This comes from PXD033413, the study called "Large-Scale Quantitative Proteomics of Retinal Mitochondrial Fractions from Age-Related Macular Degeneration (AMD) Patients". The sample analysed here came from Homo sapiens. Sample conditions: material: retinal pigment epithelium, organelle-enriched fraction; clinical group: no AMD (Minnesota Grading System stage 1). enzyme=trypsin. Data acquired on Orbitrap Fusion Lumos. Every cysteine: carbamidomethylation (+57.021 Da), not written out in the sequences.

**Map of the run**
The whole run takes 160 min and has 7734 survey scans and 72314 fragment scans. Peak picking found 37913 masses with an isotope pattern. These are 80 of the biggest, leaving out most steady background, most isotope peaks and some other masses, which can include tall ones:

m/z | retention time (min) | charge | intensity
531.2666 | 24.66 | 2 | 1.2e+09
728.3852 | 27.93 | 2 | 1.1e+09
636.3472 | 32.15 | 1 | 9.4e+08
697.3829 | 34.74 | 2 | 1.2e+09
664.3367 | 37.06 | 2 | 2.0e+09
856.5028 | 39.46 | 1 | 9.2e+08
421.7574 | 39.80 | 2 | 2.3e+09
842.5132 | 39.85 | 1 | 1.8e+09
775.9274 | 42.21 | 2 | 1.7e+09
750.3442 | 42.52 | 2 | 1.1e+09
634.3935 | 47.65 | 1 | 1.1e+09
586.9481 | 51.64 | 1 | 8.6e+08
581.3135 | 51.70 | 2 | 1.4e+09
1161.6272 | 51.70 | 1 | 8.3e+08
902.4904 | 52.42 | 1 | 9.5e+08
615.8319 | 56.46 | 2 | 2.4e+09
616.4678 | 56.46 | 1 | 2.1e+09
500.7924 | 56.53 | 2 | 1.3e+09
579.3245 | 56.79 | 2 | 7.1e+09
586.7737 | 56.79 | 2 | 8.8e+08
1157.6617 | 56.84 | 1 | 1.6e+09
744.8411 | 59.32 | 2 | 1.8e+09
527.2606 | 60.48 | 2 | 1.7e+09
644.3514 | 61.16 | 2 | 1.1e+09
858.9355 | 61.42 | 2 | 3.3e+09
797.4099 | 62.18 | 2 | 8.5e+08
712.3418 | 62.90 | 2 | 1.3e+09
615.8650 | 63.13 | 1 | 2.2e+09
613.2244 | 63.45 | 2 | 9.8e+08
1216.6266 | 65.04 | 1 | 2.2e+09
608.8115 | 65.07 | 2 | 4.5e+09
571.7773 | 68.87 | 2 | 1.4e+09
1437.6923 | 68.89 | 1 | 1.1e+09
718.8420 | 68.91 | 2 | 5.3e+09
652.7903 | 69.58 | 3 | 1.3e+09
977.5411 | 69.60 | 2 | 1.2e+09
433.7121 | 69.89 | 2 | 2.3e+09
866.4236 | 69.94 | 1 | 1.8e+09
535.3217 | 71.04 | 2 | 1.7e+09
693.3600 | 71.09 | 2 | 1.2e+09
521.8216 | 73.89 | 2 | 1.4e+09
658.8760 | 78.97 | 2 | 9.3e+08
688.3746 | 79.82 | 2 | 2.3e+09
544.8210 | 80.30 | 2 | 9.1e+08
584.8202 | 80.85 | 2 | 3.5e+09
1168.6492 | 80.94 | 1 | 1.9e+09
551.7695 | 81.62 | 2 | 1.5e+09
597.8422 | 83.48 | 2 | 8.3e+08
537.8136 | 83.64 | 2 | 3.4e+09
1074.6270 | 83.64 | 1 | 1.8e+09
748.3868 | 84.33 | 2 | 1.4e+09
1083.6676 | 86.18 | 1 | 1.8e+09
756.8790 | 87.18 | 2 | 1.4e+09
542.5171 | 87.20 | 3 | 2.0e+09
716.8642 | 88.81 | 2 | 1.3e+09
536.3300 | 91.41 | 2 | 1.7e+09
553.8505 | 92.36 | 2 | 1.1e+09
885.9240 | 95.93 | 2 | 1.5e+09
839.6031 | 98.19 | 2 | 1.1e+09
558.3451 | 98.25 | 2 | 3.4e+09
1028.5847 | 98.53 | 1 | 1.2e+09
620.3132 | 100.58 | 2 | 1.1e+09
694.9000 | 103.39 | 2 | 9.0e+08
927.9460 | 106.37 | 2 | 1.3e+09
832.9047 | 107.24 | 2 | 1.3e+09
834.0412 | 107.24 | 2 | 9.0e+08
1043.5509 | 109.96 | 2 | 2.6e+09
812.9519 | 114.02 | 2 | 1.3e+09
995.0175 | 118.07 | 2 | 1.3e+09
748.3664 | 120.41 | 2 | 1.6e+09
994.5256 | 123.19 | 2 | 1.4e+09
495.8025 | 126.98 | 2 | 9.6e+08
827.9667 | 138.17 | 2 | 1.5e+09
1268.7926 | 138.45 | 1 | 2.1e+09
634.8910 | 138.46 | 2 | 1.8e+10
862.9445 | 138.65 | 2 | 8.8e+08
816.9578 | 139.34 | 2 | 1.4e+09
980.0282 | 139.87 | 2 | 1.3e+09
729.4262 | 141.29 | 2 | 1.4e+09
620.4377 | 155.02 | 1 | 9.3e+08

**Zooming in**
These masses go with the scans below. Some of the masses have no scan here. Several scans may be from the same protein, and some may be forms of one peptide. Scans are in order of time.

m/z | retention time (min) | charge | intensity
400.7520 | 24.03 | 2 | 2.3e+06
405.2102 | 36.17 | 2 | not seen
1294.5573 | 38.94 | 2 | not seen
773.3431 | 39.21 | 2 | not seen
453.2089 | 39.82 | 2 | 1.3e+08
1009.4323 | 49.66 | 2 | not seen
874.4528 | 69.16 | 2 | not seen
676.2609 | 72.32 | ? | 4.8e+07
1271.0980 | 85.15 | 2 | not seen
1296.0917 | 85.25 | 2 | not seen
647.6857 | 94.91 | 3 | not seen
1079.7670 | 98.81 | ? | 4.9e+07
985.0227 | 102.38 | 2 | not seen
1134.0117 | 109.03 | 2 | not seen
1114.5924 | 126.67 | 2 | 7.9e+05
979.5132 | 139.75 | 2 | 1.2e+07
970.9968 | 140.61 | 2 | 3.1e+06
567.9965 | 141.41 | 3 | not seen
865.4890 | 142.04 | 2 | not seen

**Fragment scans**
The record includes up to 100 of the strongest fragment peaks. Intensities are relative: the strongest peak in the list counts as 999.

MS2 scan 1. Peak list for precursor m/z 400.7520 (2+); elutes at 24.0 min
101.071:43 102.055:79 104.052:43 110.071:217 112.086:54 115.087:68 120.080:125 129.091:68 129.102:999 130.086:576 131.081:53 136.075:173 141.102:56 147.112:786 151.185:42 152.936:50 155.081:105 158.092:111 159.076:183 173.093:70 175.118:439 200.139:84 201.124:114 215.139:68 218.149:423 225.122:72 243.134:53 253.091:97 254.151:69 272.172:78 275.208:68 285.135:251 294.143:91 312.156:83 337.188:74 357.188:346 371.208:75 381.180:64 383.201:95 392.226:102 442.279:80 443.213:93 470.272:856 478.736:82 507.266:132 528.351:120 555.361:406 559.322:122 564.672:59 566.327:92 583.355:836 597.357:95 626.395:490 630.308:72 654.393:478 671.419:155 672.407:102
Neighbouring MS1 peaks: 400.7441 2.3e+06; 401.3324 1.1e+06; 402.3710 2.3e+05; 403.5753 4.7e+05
ID: KAAKSPAK (40%); alternatively RAEILAK (15%)
Another sequence also explains some of the peaks.
Annotation for the leading candidate: 129.10 -> y1-H2O | 583.36 -> b6 | 147.11 -> y1 | 130.09 -> y1-NH3 | 626.40 -> a7 | 654.39 -> b7 | 218.15 -> y2 | 555.36 -> a6 | 201.12 -> y2-NH3 | 672.41 -> y7 | 566.33 -> b6-NH3 | 200.14 -> b2 | 254.15 -> b3-NH3

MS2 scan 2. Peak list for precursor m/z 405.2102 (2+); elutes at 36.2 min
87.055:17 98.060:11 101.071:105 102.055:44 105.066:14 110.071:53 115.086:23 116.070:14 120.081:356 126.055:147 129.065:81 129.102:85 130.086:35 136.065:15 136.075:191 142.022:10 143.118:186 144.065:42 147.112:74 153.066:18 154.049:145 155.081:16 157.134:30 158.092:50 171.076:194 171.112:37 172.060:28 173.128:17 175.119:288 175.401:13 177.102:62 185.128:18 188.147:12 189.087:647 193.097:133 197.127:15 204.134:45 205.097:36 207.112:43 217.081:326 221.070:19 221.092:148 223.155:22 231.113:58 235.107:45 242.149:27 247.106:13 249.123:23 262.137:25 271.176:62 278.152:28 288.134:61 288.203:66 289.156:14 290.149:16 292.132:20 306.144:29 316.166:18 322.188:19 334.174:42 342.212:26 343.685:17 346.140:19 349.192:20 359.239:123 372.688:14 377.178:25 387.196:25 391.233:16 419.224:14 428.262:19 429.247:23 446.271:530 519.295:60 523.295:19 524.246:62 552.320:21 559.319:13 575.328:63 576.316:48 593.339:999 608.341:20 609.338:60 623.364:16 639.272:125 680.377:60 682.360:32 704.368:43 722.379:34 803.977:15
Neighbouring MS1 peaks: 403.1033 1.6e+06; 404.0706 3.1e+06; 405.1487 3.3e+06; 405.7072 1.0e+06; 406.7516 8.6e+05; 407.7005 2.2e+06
ID: SEFSALR (99%)
Annotation: 593.34 -> y5 | 189.09 -> a2 | 446.27 -> y4 | 120.08 -> Imm-F | 217.08 -> b2 | 175.12 -> y1 | 359.24 -> y3 | 288.20 -> y2 | 575.33 -> y5-H2O | 271.18 -> y2-NH3 | 288.13 -> int. FSA-H2O | 158.09 -> y1-NH3 | 576.32 -> y5-NH3 | 235.11 -> int. FS | 102.06 -> Imm-E | 207.11 -> int. FS-CO | 704.37 -> y6-H2O | 722.38 -> y6 | 157.13 -> int. AL-CO | 306.14 -> int. FSA | 342.21 -> y3-NH3 | 429.25 -> y4-NH3 | 428.26 -> y4-H2O | 346.14 -> b3-H2O | 185.13 -> int. AL

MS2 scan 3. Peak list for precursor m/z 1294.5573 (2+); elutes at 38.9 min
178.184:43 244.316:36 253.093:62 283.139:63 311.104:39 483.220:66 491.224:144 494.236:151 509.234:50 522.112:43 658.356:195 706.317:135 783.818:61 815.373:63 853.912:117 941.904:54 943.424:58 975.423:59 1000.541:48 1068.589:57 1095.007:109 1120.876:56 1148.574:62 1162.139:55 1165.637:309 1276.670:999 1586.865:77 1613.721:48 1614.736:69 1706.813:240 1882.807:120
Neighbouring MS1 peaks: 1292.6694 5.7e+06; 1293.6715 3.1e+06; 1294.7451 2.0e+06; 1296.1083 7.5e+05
ID: HDLQPDPGDGTHSSAYCPDYTVR (60%)
Annotation: 494.24 -> b4 | 706.32 -> b6 | 1882.81 -> y17 | 1614.74 -> y14 isotope | 253.09 -> b2 | 975.42 -> b9 | 941.90 -> y17²⁺ | 1613.72 -> y14

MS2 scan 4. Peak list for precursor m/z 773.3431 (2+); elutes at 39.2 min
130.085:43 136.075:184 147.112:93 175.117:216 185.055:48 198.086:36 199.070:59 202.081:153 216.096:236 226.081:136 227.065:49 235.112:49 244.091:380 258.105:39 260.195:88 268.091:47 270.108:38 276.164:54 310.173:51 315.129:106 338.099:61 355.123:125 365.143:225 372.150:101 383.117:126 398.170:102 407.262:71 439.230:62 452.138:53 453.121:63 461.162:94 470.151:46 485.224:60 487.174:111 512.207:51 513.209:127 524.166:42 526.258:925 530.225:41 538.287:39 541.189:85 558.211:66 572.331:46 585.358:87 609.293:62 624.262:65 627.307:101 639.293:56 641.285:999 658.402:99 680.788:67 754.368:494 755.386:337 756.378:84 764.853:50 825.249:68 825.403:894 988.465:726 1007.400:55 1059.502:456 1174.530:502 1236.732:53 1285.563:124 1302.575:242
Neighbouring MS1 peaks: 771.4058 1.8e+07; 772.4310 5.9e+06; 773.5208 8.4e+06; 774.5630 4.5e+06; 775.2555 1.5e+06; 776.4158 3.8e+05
ID: NEQDAYAIN[Deamidated]SYTR (99%)
Annotation: 641.29 -> y5 | 526.26 -> y4 | 825.40 -> y7 | 988.47 -> y8 | 1174.53 -> y10 | 754.37 -> y6 | 1059.50 -> y9 | 244.09 -> b2 | 1302.58 -> y11 | 216.10 -> a2 | 175.12 -> y1 | 136.08 -> Imm-Y | 226.08 -> b2-H2O | 355.12 -> b3-NH3 | 1285.56 -> y11-NH3 | 487.17 -> b4 | 315.13 -> int. QDA | 372.15 -> b3 | 541.19 -> b5-NH3 | 558.21 -> b5 | 624.26 -> y5-NH3 | 439.23 -> y3 | 276.16 -> y2 | 227.07 -> b2-NH3 | 470.15 -> b4-NH3 | 258.11 -> int. EQ

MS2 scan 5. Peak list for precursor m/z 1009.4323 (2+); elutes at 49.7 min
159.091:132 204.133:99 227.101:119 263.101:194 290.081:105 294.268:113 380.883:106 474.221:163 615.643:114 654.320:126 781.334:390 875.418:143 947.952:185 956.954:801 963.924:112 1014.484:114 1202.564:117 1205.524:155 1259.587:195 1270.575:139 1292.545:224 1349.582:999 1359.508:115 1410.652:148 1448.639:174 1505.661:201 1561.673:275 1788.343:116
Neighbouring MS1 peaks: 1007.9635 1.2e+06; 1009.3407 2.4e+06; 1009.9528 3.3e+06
ID: unidentified

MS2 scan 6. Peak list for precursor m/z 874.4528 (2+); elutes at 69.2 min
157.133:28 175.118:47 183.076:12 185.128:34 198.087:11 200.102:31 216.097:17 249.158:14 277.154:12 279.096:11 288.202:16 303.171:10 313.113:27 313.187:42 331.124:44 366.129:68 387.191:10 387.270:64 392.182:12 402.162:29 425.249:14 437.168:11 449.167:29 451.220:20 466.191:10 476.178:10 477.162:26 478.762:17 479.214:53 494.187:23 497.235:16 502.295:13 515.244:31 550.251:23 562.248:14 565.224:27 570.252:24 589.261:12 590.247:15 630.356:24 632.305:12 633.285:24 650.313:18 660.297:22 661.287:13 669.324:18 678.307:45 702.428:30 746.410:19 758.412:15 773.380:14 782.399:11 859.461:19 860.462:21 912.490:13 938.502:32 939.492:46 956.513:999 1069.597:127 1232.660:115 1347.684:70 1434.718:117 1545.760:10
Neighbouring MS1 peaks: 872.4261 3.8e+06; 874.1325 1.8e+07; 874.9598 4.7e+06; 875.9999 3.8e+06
ID: IAQSDYIPTQQDVLR with an M+1 precursor (90%)
Annotation: 956.51 -> y8 | 1069.60 -> y9 | 1434.72 -> y12 | 1232.66 -> y10 | 1347.68 -> y11 | 366.13 -> int. SDY | 387.27 -> y3 | 479.21 -> int. SDYI | 175.12 -> y1 | 939.49 -> y8-NH3 | 678.31 -> b6 | 331.12 -> int. QSD | 313.19 -> b3 | 185.13 -> b2 | 938.50 -> y8-H2O | 515.24 -> b5 | 200.10 -> int. AQ | 402.16 -> int. AQSD | 157.13 -> a2 | 313.11 -> int. QSD-H2O | 630.36 -> y5 | 570.25 -> int. PTQQD | 494.19 -> int. QSDY | 660.30 -> b6-H2O | 860.46 -> y7 isotope | 859.46 -> y7 | 650.31 -> a6 | 216.10 -> int. QS | 478.76 -> y8²⁺ | 288.20 -> y2 | 497.24 -> b5-H2O | 758.41 -> y6 | 773.38 -> b7-H2O | 249.16 -> int. YI-CO | 502.30 -> y4 | 661.29 -> b6-NH3 | 277.15 -> int. YI | 392.18 -> int. DYI | 279.10 -> int. DY | 198.09 -> int. QS-H2O | 1545.76 -> y13-NH3

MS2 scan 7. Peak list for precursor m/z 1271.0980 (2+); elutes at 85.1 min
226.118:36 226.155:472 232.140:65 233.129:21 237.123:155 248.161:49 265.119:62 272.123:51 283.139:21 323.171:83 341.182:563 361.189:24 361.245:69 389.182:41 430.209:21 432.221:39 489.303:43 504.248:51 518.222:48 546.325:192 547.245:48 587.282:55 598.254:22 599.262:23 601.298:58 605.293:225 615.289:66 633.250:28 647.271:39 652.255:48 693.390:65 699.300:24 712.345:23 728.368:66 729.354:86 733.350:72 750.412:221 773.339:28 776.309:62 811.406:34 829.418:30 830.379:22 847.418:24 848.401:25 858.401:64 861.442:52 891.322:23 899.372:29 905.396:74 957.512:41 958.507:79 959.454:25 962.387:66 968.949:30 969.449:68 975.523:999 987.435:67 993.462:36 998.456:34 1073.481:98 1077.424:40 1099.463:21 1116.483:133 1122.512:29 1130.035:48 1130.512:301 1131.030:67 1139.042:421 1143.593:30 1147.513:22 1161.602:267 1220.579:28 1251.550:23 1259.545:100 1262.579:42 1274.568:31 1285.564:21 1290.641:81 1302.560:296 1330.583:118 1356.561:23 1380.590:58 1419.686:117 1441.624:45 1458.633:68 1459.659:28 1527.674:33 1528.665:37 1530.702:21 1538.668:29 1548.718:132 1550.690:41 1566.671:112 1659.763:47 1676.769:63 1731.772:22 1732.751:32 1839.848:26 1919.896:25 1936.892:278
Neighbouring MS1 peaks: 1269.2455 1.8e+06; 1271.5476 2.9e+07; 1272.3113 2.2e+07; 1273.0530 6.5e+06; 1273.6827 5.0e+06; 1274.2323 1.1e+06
ID: TYPKDPYQEEEWPQGFGQLTK (99%)
Annotation: 975.52 -> y9 | 341.18 -> int. PKD | 226.16 -> int. PK | 1139.04 -> y19²⁺ | 1130.51 -> y19-NH3²⁺ | 1936.89 -> y16 | 1161.60 -> y10 | 605.29 -> b5 | 750.41 -> y7 | 546.33 -> y5 | 237.12 -> a2 | 1548.72 -> y13 | 1419.69 -> y12 | 1566.67 -> b12 | 729.35 -> int. PKDPYQ | 1290.64 -> y11 | 958.51 -> y9-NH3 | 361.25 -> y3 | 969.45 -> y16²⁺ isotope | 615.29 -> int. PQGFGQ | 693.39 -> y6 | 1676.77 -> y14 | 776.31 -> int. PYQEEE | 265.12 -> b2 | 601.30 -> int. PKDPY | 1380.59 -> b11 | 587.28 -> b5-H2O | 861.44 -> y8-NH3 | 504.25 -> int. YPKD | 248.16 -> y2 | 1130.04 -> y19-H2O²⁺ | 518.22 -> int. PYQE | 1659.76 -> y14-NH3 | 489.30 -> y4 | 1262.58 -> precursor-NH3²⁺ | 389.18 -> int. PYQ | 957.51 -> y9-H2O | 993.46 -> b8 | 226.12 -> int. PQ | 1143.59 -> y10-H2O | 968.95 -> y16²⁺ | 1538.67 -> a12 | 1122.51 -> b9 | 1220.58 -> y20²⁺ | 1839.85 -> y15 | 1919.90 -> y16-NH3 | 1251.55 -> b10 | 1147.51 -> b19²⁺ | 830.38 -> y14-NH3²⁺ | 1530.70 -> y13-H2O | 430.21 -> int. PQGF | 283.14 -> int. PQG

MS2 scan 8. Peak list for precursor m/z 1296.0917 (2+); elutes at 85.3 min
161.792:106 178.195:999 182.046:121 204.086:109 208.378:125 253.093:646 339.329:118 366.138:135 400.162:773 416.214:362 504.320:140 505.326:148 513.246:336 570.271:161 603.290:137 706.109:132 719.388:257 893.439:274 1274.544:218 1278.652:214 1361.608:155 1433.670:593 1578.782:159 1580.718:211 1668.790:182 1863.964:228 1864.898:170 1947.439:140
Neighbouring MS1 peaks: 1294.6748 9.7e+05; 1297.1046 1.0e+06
ID: DHFLGPQESFPEENASSPFTQAR (90%)
Annotation: 400.16 -> b3 | 253.09 -> b2 | 1433.67 -> y13 | 513.25 -> b4 | 893.44 -> y8 | 719.39 -> y6 | 1580.72 -> y14 | 570.27 -> b5

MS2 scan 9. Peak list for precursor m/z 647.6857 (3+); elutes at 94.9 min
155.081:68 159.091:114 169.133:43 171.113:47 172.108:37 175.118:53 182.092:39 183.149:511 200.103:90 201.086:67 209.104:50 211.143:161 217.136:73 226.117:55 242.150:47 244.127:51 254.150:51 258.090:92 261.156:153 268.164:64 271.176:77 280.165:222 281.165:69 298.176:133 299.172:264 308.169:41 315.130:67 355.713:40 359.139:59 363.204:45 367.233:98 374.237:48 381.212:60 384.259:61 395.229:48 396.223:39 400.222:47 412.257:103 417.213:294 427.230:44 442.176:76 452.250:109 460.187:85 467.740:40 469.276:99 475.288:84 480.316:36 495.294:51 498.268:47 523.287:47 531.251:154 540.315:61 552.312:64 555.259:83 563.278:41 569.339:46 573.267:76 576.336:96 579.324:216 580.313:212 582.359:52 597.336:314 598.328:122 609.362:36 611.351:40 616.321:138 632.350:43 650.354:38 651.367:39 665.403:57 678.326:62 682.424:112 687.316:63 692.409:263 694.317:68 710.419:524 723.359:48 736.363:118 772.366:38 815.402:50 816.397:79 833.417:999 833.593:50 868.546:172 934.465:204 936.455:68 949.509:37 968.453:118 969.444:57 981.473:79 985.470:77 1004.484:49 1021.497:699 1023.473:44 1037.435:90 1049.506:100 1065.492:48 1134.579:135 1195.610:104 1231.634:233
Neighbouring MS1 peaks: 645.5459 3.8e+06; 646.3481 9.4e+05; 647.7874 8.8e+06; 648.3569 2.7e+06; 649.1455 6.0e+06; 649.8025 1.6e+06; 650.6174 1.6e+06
ID: QAVLGAGLPISTPCTTINK (99%)
Annotation: 833.42 -> y7 | 1021.50 -> y9 | 710.42 -> b8 | 183.15 -> int. LP-CO | 597.34 -> b7 | 417.21 -> y7²⁺ | 299.17 -> b3 | 692.41 -> b8-H2O | 1231.63 -> y11 | 280.17 -> int. PIS-H2O | 579.32 -> b7-H2O | 580.31 -> b7-NH3 | 934.47 -> y8 | 211.14 -> int. LP | 261.16 -> y2 | 616.32 -> y11²⁺ | 1134.58 -> y10 | 298.18 -> int. PIS | 736.36 -> y6 | 682.42 -> a8 | 452.25 -> b5-NH3 | 412.26 -> b4 | 469.28 -> b5 | 576.34 -> y5 | 258.09 -> int. PC | 200.10 -> b2 | 460.19 -> int. TPCT | 475.29 -> y4 | 816.40 -> y7-NH3 | 271.18 -> a3 | 573.27 -> int. PCTTI | 268.16 -> int. GLP | 687.32 -> int. PCTTIN | 384.26 -> a4 | 540.32 -> b6 | 359.14 -> int. TPC | 244.13 -> y2-NH3 | 815.40 -> y7-H2O | 395.23 -> b4-NH3 | 374.24 -> y3 | 242.15 -> int. LGA | 171.11 -> int. AV | 523.29 -> b6-NH3 | 569.34 -> a7 | 467.74 -> y8²⁺ | 182.09 -> b2-H2O | 172.11 -> a2

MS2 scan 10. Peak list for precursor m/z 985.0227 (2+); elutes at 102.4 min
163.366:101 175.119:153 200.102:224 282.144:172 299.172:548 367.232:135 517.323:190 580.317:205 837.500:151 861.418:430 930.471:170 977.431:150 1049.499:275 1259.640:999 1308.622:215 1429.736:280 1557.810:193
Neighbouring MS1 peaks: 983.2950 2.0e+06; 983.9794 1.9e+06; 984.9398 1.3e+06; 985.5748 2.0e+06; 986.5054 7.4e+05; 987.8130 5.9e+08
ID: QAVLGAGLPISTPCT[Formyl]TINK (20%); alternatively QAVLGAGLPISTPCTT[Formyl]INK (20%)
Localization is not certain.
Annotation for the leading candidate: 1259.64 -> y11 | 299.17 -> b3 | 861.42 -> y7 | 1429.74 -> y13 | 1049.50 -> y9 | 200.10 -> b2 | 580.32 -> b7-NH3 | 1557.81 -> y15 | 282.14 -> b3-NH3

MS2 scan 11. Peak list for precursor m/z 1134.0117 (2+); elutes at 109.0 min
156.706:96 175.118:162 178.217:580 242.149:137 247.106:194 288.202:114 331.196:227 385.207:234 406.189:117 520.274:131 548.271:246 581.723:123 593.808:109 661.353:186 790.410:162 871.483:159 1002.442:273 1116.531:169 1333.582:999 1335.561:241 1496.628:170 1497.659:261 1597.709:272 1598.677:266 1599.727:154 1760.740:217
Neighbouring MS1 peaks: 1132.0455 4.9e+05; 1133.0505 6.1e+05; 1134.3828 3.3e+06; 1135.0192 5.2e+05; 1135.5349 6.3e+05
ID: unidentified

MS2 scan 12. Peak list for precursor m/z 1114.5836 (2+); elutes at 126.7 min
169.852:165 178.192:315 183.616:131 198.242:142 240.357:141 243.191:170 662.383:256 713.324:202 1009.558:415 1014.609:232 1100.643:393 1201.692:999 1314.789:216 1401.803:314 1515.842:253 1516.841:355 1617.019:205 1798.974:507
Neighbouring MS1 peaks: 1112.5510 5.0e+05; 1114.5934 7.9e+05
ID: GKEDPWNSITSGALTGAILAAR (90%)
Annotation: 1201.69 -> y13 | 1798.97 -> y18 | 1100.64 -> y12 | 1516.84 -> y16 isotope | 1401.80 -> y15 | 1515.84 -> y16 | 1314.79 -> y14 | 713.32 -> b6

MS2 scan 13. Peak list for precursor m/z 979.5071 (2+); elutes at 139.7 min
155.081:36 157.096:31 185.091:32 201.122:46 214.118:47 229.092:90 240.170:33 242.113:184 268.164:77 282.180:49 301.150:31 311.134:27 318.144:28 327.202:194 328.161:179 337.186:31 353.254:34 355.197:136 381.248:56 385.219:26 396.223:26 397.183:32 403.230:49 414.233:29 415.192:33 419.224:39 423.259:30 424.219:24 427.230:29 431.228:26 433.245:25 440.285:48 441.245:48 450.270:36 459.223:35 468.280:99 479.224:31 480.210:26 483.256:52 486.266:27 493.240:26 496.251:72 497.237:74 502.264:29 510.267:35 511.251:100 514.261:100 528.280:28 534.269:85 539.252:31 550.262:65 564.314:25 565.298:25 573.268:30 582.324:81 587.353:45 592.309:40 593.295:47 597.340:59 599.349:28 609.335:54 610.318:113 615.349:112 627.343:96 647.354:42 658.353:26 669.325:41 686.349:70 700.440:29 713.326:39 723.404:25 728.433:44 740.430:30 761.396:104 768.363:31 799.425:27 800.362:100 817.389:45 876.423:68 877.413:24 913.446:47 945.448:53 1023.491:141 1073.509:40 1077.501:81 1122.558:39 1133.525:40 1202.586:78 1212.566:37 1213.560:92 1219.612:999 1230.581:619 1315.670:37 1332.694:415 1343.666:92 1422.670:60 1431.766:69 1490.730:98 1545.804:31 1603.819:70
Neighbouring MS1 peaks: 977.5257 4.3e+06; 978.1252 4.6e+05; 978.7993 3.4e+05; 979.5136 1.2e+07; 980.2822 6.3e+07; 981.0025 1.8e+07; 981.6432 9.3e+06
ID: SPGIIFIPGYLSYMNGTK (99%)
Annotation: 1230.58 -> y11 | 327.20 -> a4 | 242.11 -> b3 | 355.20 -> b4 | 615.35 -> b6 | 800.36 -> y7 | 468.28 -> b5 | 1490.73 -> y13 | 1213.56 -> y11-NH3 | 1343.67 -> y12 | 268.16 -> int. PGI | 1603.82 -> y14 | 550.26 -> y5 | 597.34 -> b6-H2O | 381.25 -> int. PGII | 440.29 -> a5 | 214.12 -> a3 | 913.45 -> y8 | 587.35 -> a6 | 728.43 -> b7 | 1133.53 -> y10 | 419.22 -> y4 | 713.33 -> y6 | 1212.57 -> y11-H2O | 450.27 -> b5-H2O | 185.09 -> b2 | 337.19 -> b4-H2O | 157.10 -> a2 | 700.44 -> a7 | 318.14 -> int. PGY | 431.23 -> int. IPGY
Probably mixed in: ISVNNVLPVFDNLMQQK (2+), giving 201.12 -> b2 | 403.23 -> y3 | 414.23 -> b4 | 528.28 -> b5 | 534.27 -> y4 | 627.34 -> b6 | 647.35 -> y5 | 740.43 -> b7 | 761.40 -> y6 | 876.42 -> y7 | 1023.49 -> y8 | 1122.56 -> y9 | 1219.61 -> y10 | 1332.69 -> y11 | 1431.77 -> y12 | 1545.80 -> y13

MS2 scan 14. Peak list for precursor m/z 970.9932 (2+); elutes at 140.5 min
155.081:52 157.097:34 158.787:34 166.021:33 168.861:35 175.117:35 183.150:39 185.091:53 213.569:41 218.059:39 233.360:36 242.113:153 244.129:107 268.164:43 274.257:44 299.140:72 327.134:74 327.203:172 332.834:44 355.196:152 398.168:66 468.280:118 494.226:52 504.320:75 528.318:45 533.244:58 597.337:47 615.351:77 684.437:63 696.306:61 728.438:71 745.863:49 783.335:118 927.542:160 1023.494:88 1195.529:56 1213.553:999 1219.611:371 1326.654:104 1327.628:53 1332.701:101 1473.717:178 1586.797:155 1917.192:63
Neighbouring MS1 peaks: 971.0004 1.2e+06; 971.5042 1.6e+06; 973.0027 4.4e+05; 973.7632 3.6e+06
Relative to scan 13, this peptide measures about 17.03 Da lighter. The peaks in common include scan 13's b2, b3, b4, b5, b6 and b7. Shifted by that mass: scan 13's y5 to 533.24, y6 to 696.31, y7 to 783.34, y11 to 1213.55, y12 to 1326.65.
ID: SPGIIFIPGYLSYMN[Ammonia-loss]GTK (70%)
Annotation: 1213.55 -> y11 | 1473.72 -> y13 | 327.20 -> a4 | 1586.80 -> y14 | 242.11 -> b3 | 355.20 -> b4 | 468.28 -> b5 | 783.34 -> y7 | 1326.65 -> y12 | 615.35 -> b6 | 728.44 -> b7 | 696.31 -> y6 | 533.24 -> y5 | 1195.53 -> y11-H2O | 185.09 -> b2 | 155.08 -> int. PG | 597.34 -> b6-H2O | 528.32 -> int. PGIIF | 268.16 -> int. PGI | 157.10 -> a2

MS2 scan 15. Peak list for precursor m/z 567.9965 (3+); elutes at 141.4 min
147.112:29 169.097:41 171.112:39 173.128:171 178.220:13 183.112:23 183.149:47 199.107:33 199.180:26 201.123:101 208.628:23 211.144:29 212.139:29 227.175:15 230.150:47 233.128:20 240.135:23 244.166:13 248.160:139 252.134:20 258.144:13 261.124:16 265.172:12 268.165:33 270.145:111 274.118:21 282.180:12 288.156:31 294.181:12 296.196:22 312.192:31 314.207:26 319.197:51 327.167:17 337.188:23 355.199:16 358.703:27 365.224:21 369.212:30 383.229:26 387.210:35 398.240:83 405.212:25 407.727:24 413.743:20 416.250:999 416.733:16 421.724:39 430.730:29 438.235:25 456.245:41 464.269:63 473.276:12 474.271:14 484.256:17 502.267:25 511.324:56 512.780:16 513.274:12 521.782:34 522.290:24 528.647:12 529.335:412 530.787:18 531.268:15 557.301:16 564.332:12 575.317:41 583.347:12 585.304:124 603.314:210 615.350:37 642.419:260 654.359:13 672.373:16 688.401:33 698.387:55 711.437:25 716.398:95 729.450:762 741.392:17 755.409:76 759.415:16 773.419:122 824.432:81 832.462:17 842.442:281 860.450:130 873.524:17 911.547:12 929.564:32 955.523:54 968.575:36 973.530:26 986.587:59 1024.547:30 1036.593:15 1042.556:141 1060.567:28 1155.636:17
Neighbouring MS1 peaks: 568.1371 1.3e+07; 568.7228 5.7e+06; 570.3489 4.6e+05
ID: TPIGSFLGSLSLLPATK (98%)
Annotation: 416.25 -> y4 | 729.45 -> y7 | 529.34 -> y5 | 842.44 -> b9-H2O | 642.42 -> y6 | 603.31 -> b6 | 173.13 -> int. SL-CO | 1042.56 -> b11-H2O | 248.16 -> y2 | 860.45 -> b9 | 585.30 -> b6-H2O | 773.42 -> b8 | 270.15 -> int. PAT | 201.12 -> int. SL | 716.40 -> b7 | 398.24 -> y4-H2O | 755.41 -> b8-H2O | 464.27 -> y14³⁺ | 986.59 -> y10 | 511.32 -> y5-H2O | 698.39 -> b7-H2O | 955.52 -> b10-H2O | 319.20 -> y3 | 183.15 -> int. PI-CO | 230.15 -> y2-H2O | 575.32 -> a6 | 169.10 -> int. PA | 456.25 -> b5 | 171.11 -> a2 | 615.35 -> int. PIGSFL | 968.58 -> y10-H2O | 199.11 -> b2 | 688.40 -> a7 | 268.17 -> int. PIG | 929.56 -> y9 | 312.19 -> b3 | 288.16 -> int. SLS | 369.21 -> b4 | 211.14 -> int. PI | 147.11 -> y1 | 1060.57 -> b11 | 973.53 -> b10 | 314.21 -> int. LSL | 383.23 -> int. LPAT | 199.18 -> int. LL-CO | 405.21 -> int. IGSF | 711.44 -> y7-H2O | 502.27 -> int. PIGSF | 438.24 -> b5-H2O | 183.11 -> int. SL-H2O | 208.63 -> y4²⁺ | 240.14 -> int. IGS-H2O | 296.20 -> int. LSL-H2O | 252.13 -> int. PAT-H2O | 1155.64 -> b12-H2O | 355.20 -> int. PIGS | 227.18 -> int. LL | 258.14 -> int. IGS | 911.55 -> y9-H2O | 294.18 -> b3-H2O | 265.17 -> y5²⁺ | 282.18 -> int. LPA

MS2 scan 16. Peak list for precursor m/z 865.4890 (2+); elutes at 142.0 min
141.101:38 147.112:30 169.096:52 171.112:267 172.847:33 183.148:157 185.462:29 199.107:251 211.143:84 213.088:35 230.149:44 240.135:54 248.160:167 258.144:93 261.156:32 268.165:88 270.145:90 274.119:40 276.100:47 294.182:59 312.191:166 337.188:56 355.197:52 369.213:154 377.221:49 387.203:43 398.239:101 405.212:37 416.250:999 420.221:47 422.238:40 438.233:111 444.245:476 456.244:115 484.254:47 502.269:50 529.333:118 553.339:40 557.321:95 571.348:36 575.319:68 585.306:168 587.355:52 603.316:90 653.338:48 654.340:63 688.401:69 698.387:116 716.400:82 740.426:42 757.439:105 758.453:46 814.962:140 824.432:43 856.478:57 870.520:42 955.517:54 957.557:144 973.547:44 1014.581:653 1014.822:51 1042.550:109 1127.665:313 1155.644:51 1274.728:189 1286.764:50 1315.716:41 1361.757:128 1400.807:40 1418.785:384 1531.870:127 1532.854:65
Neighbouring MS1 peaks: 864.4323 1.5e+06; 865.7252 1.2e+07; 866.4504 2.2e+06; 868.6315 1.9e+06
Relative to scan 15, the neutral mass is about 28.00 Da heavier. Recurring here: scan 15's b4, b5, b6, b7, y1, y2, y4 and y5. Moved by the same mass: that scan's y7 to 757.44, y9 to 957.56, y10 to 1014.58.
ID: TPIGSFLGSLS[Formyl]LLPATK (75%)
Annotation: 416.25 -> y4 | 1014.58 -> y10 | 1418.79 -> y14 | 1127.67 -> y11 | 171.11 -> a2 | 199.11 -> b2 | 1274.73 -> y12 | 585.31 -> b6-H2O | 248.16 -> y2 | 312.19 -> b3 | 183.15 -> int. PI-CO | 369.21 -> b4 | 957.56 -> y9 | 814.96 -> y16²⁺ | 1361.76 -> y13 | 1531.87 -> y15 | 529.33 -> y5 | 698.39 -> b7-H2O | 456.24 -> b5 | 438.23 -> b5-H2O | 757.44 -> y7 | 398.24 -> y4-H2O | 258.14 -> int. IGS | 270.15 -> int. PAT | 603.32 -> b6 | 268.17 -> int. PIG | 211.14 -> int. PI | 716.40 -> b7 | 688.40 -> a7 | 575.32 -> a6 | 294.18 -> b3-H2O | 856.48 -> precursor-H2O²⁺ | 240.14 -> int. IGS-H2O | 955.52 -> b10-H2O | 355.20 -> int. PIGS | 169.10 -> int. PA | 230.15 -> y2-H2O | 870.52 -> y8 | 740.43 -> y7-NH3 | 141.10 -> int. PA-CO | 405.21 -> int. IGSF | 147.11 -> y1

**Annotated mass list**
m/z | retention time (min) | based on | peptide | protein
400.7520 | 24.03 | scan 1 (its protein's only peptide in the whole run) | KAAKSPAK (only a guess) | H1-3, if the peptide is right (rests on one peptide)
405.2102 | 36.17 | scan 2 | SEFSALR | MCUR1
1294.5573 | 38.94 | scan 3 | HDLQPDPGDGTHSSAYCPDYTVR (uncertain) | CNNM3, if the peptide is right
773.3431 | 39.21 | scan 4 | NEQDAYAIN[Deamidated]SYTR | ACAT1
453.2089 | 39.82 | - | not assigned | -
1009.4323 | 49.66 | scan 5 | not assigned | -
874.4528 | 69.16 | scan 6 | IAQSDYIPTQQDVLR with an M+1 precursor | GNAI2
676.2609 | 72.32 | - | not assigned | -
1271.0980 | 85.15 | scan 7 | TYPKDPYQEEEWPQGFGQLTK | ACP2
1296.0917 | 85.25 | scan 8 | DHFLGPQESFPEENASSPFTQAR | UNC13B
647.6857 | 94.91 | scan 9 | QAVLGAGLPISTPCTTINK | ACAT1
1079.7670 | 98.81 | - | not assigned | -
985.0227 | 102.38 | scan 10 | QAVLGAGLPISTPCT[Formyl]TINK (only a guess) | ACAT1, if the peptide is right
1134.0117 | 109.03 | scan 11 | not assigned | -
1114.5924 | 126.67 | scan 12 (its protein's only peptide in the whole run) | GKEDPWNSITSGALTGAILAAR | TIMM17A (rests on one peptide)
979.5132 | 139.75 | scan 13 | SPGIIFIPGYLSYMNGTK | ABHD10
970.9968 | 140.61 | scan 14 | SPGIIFIPGYLSYMN[Ammonia-loss]GTK (uncertain) | ABHD10, if the peptide is right
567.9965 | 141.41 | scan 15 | TPIGSFLGSLSLLPATK | ACAT1
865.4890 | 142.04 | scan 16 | TPIGSFLGSLS[Formyl]LLPATK (uncertain) | ACAT1, if the peptide is right

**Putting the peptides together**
- Scans 4, 9 and 15: 3 peptides of Acetyl-CoA acetyltransferase, mitochondrial (ACAT1, P24752). These scans cover residues 50-66, 106-124 and 209-221 of its 427 residues. Scans 10 and 16 may belong here too.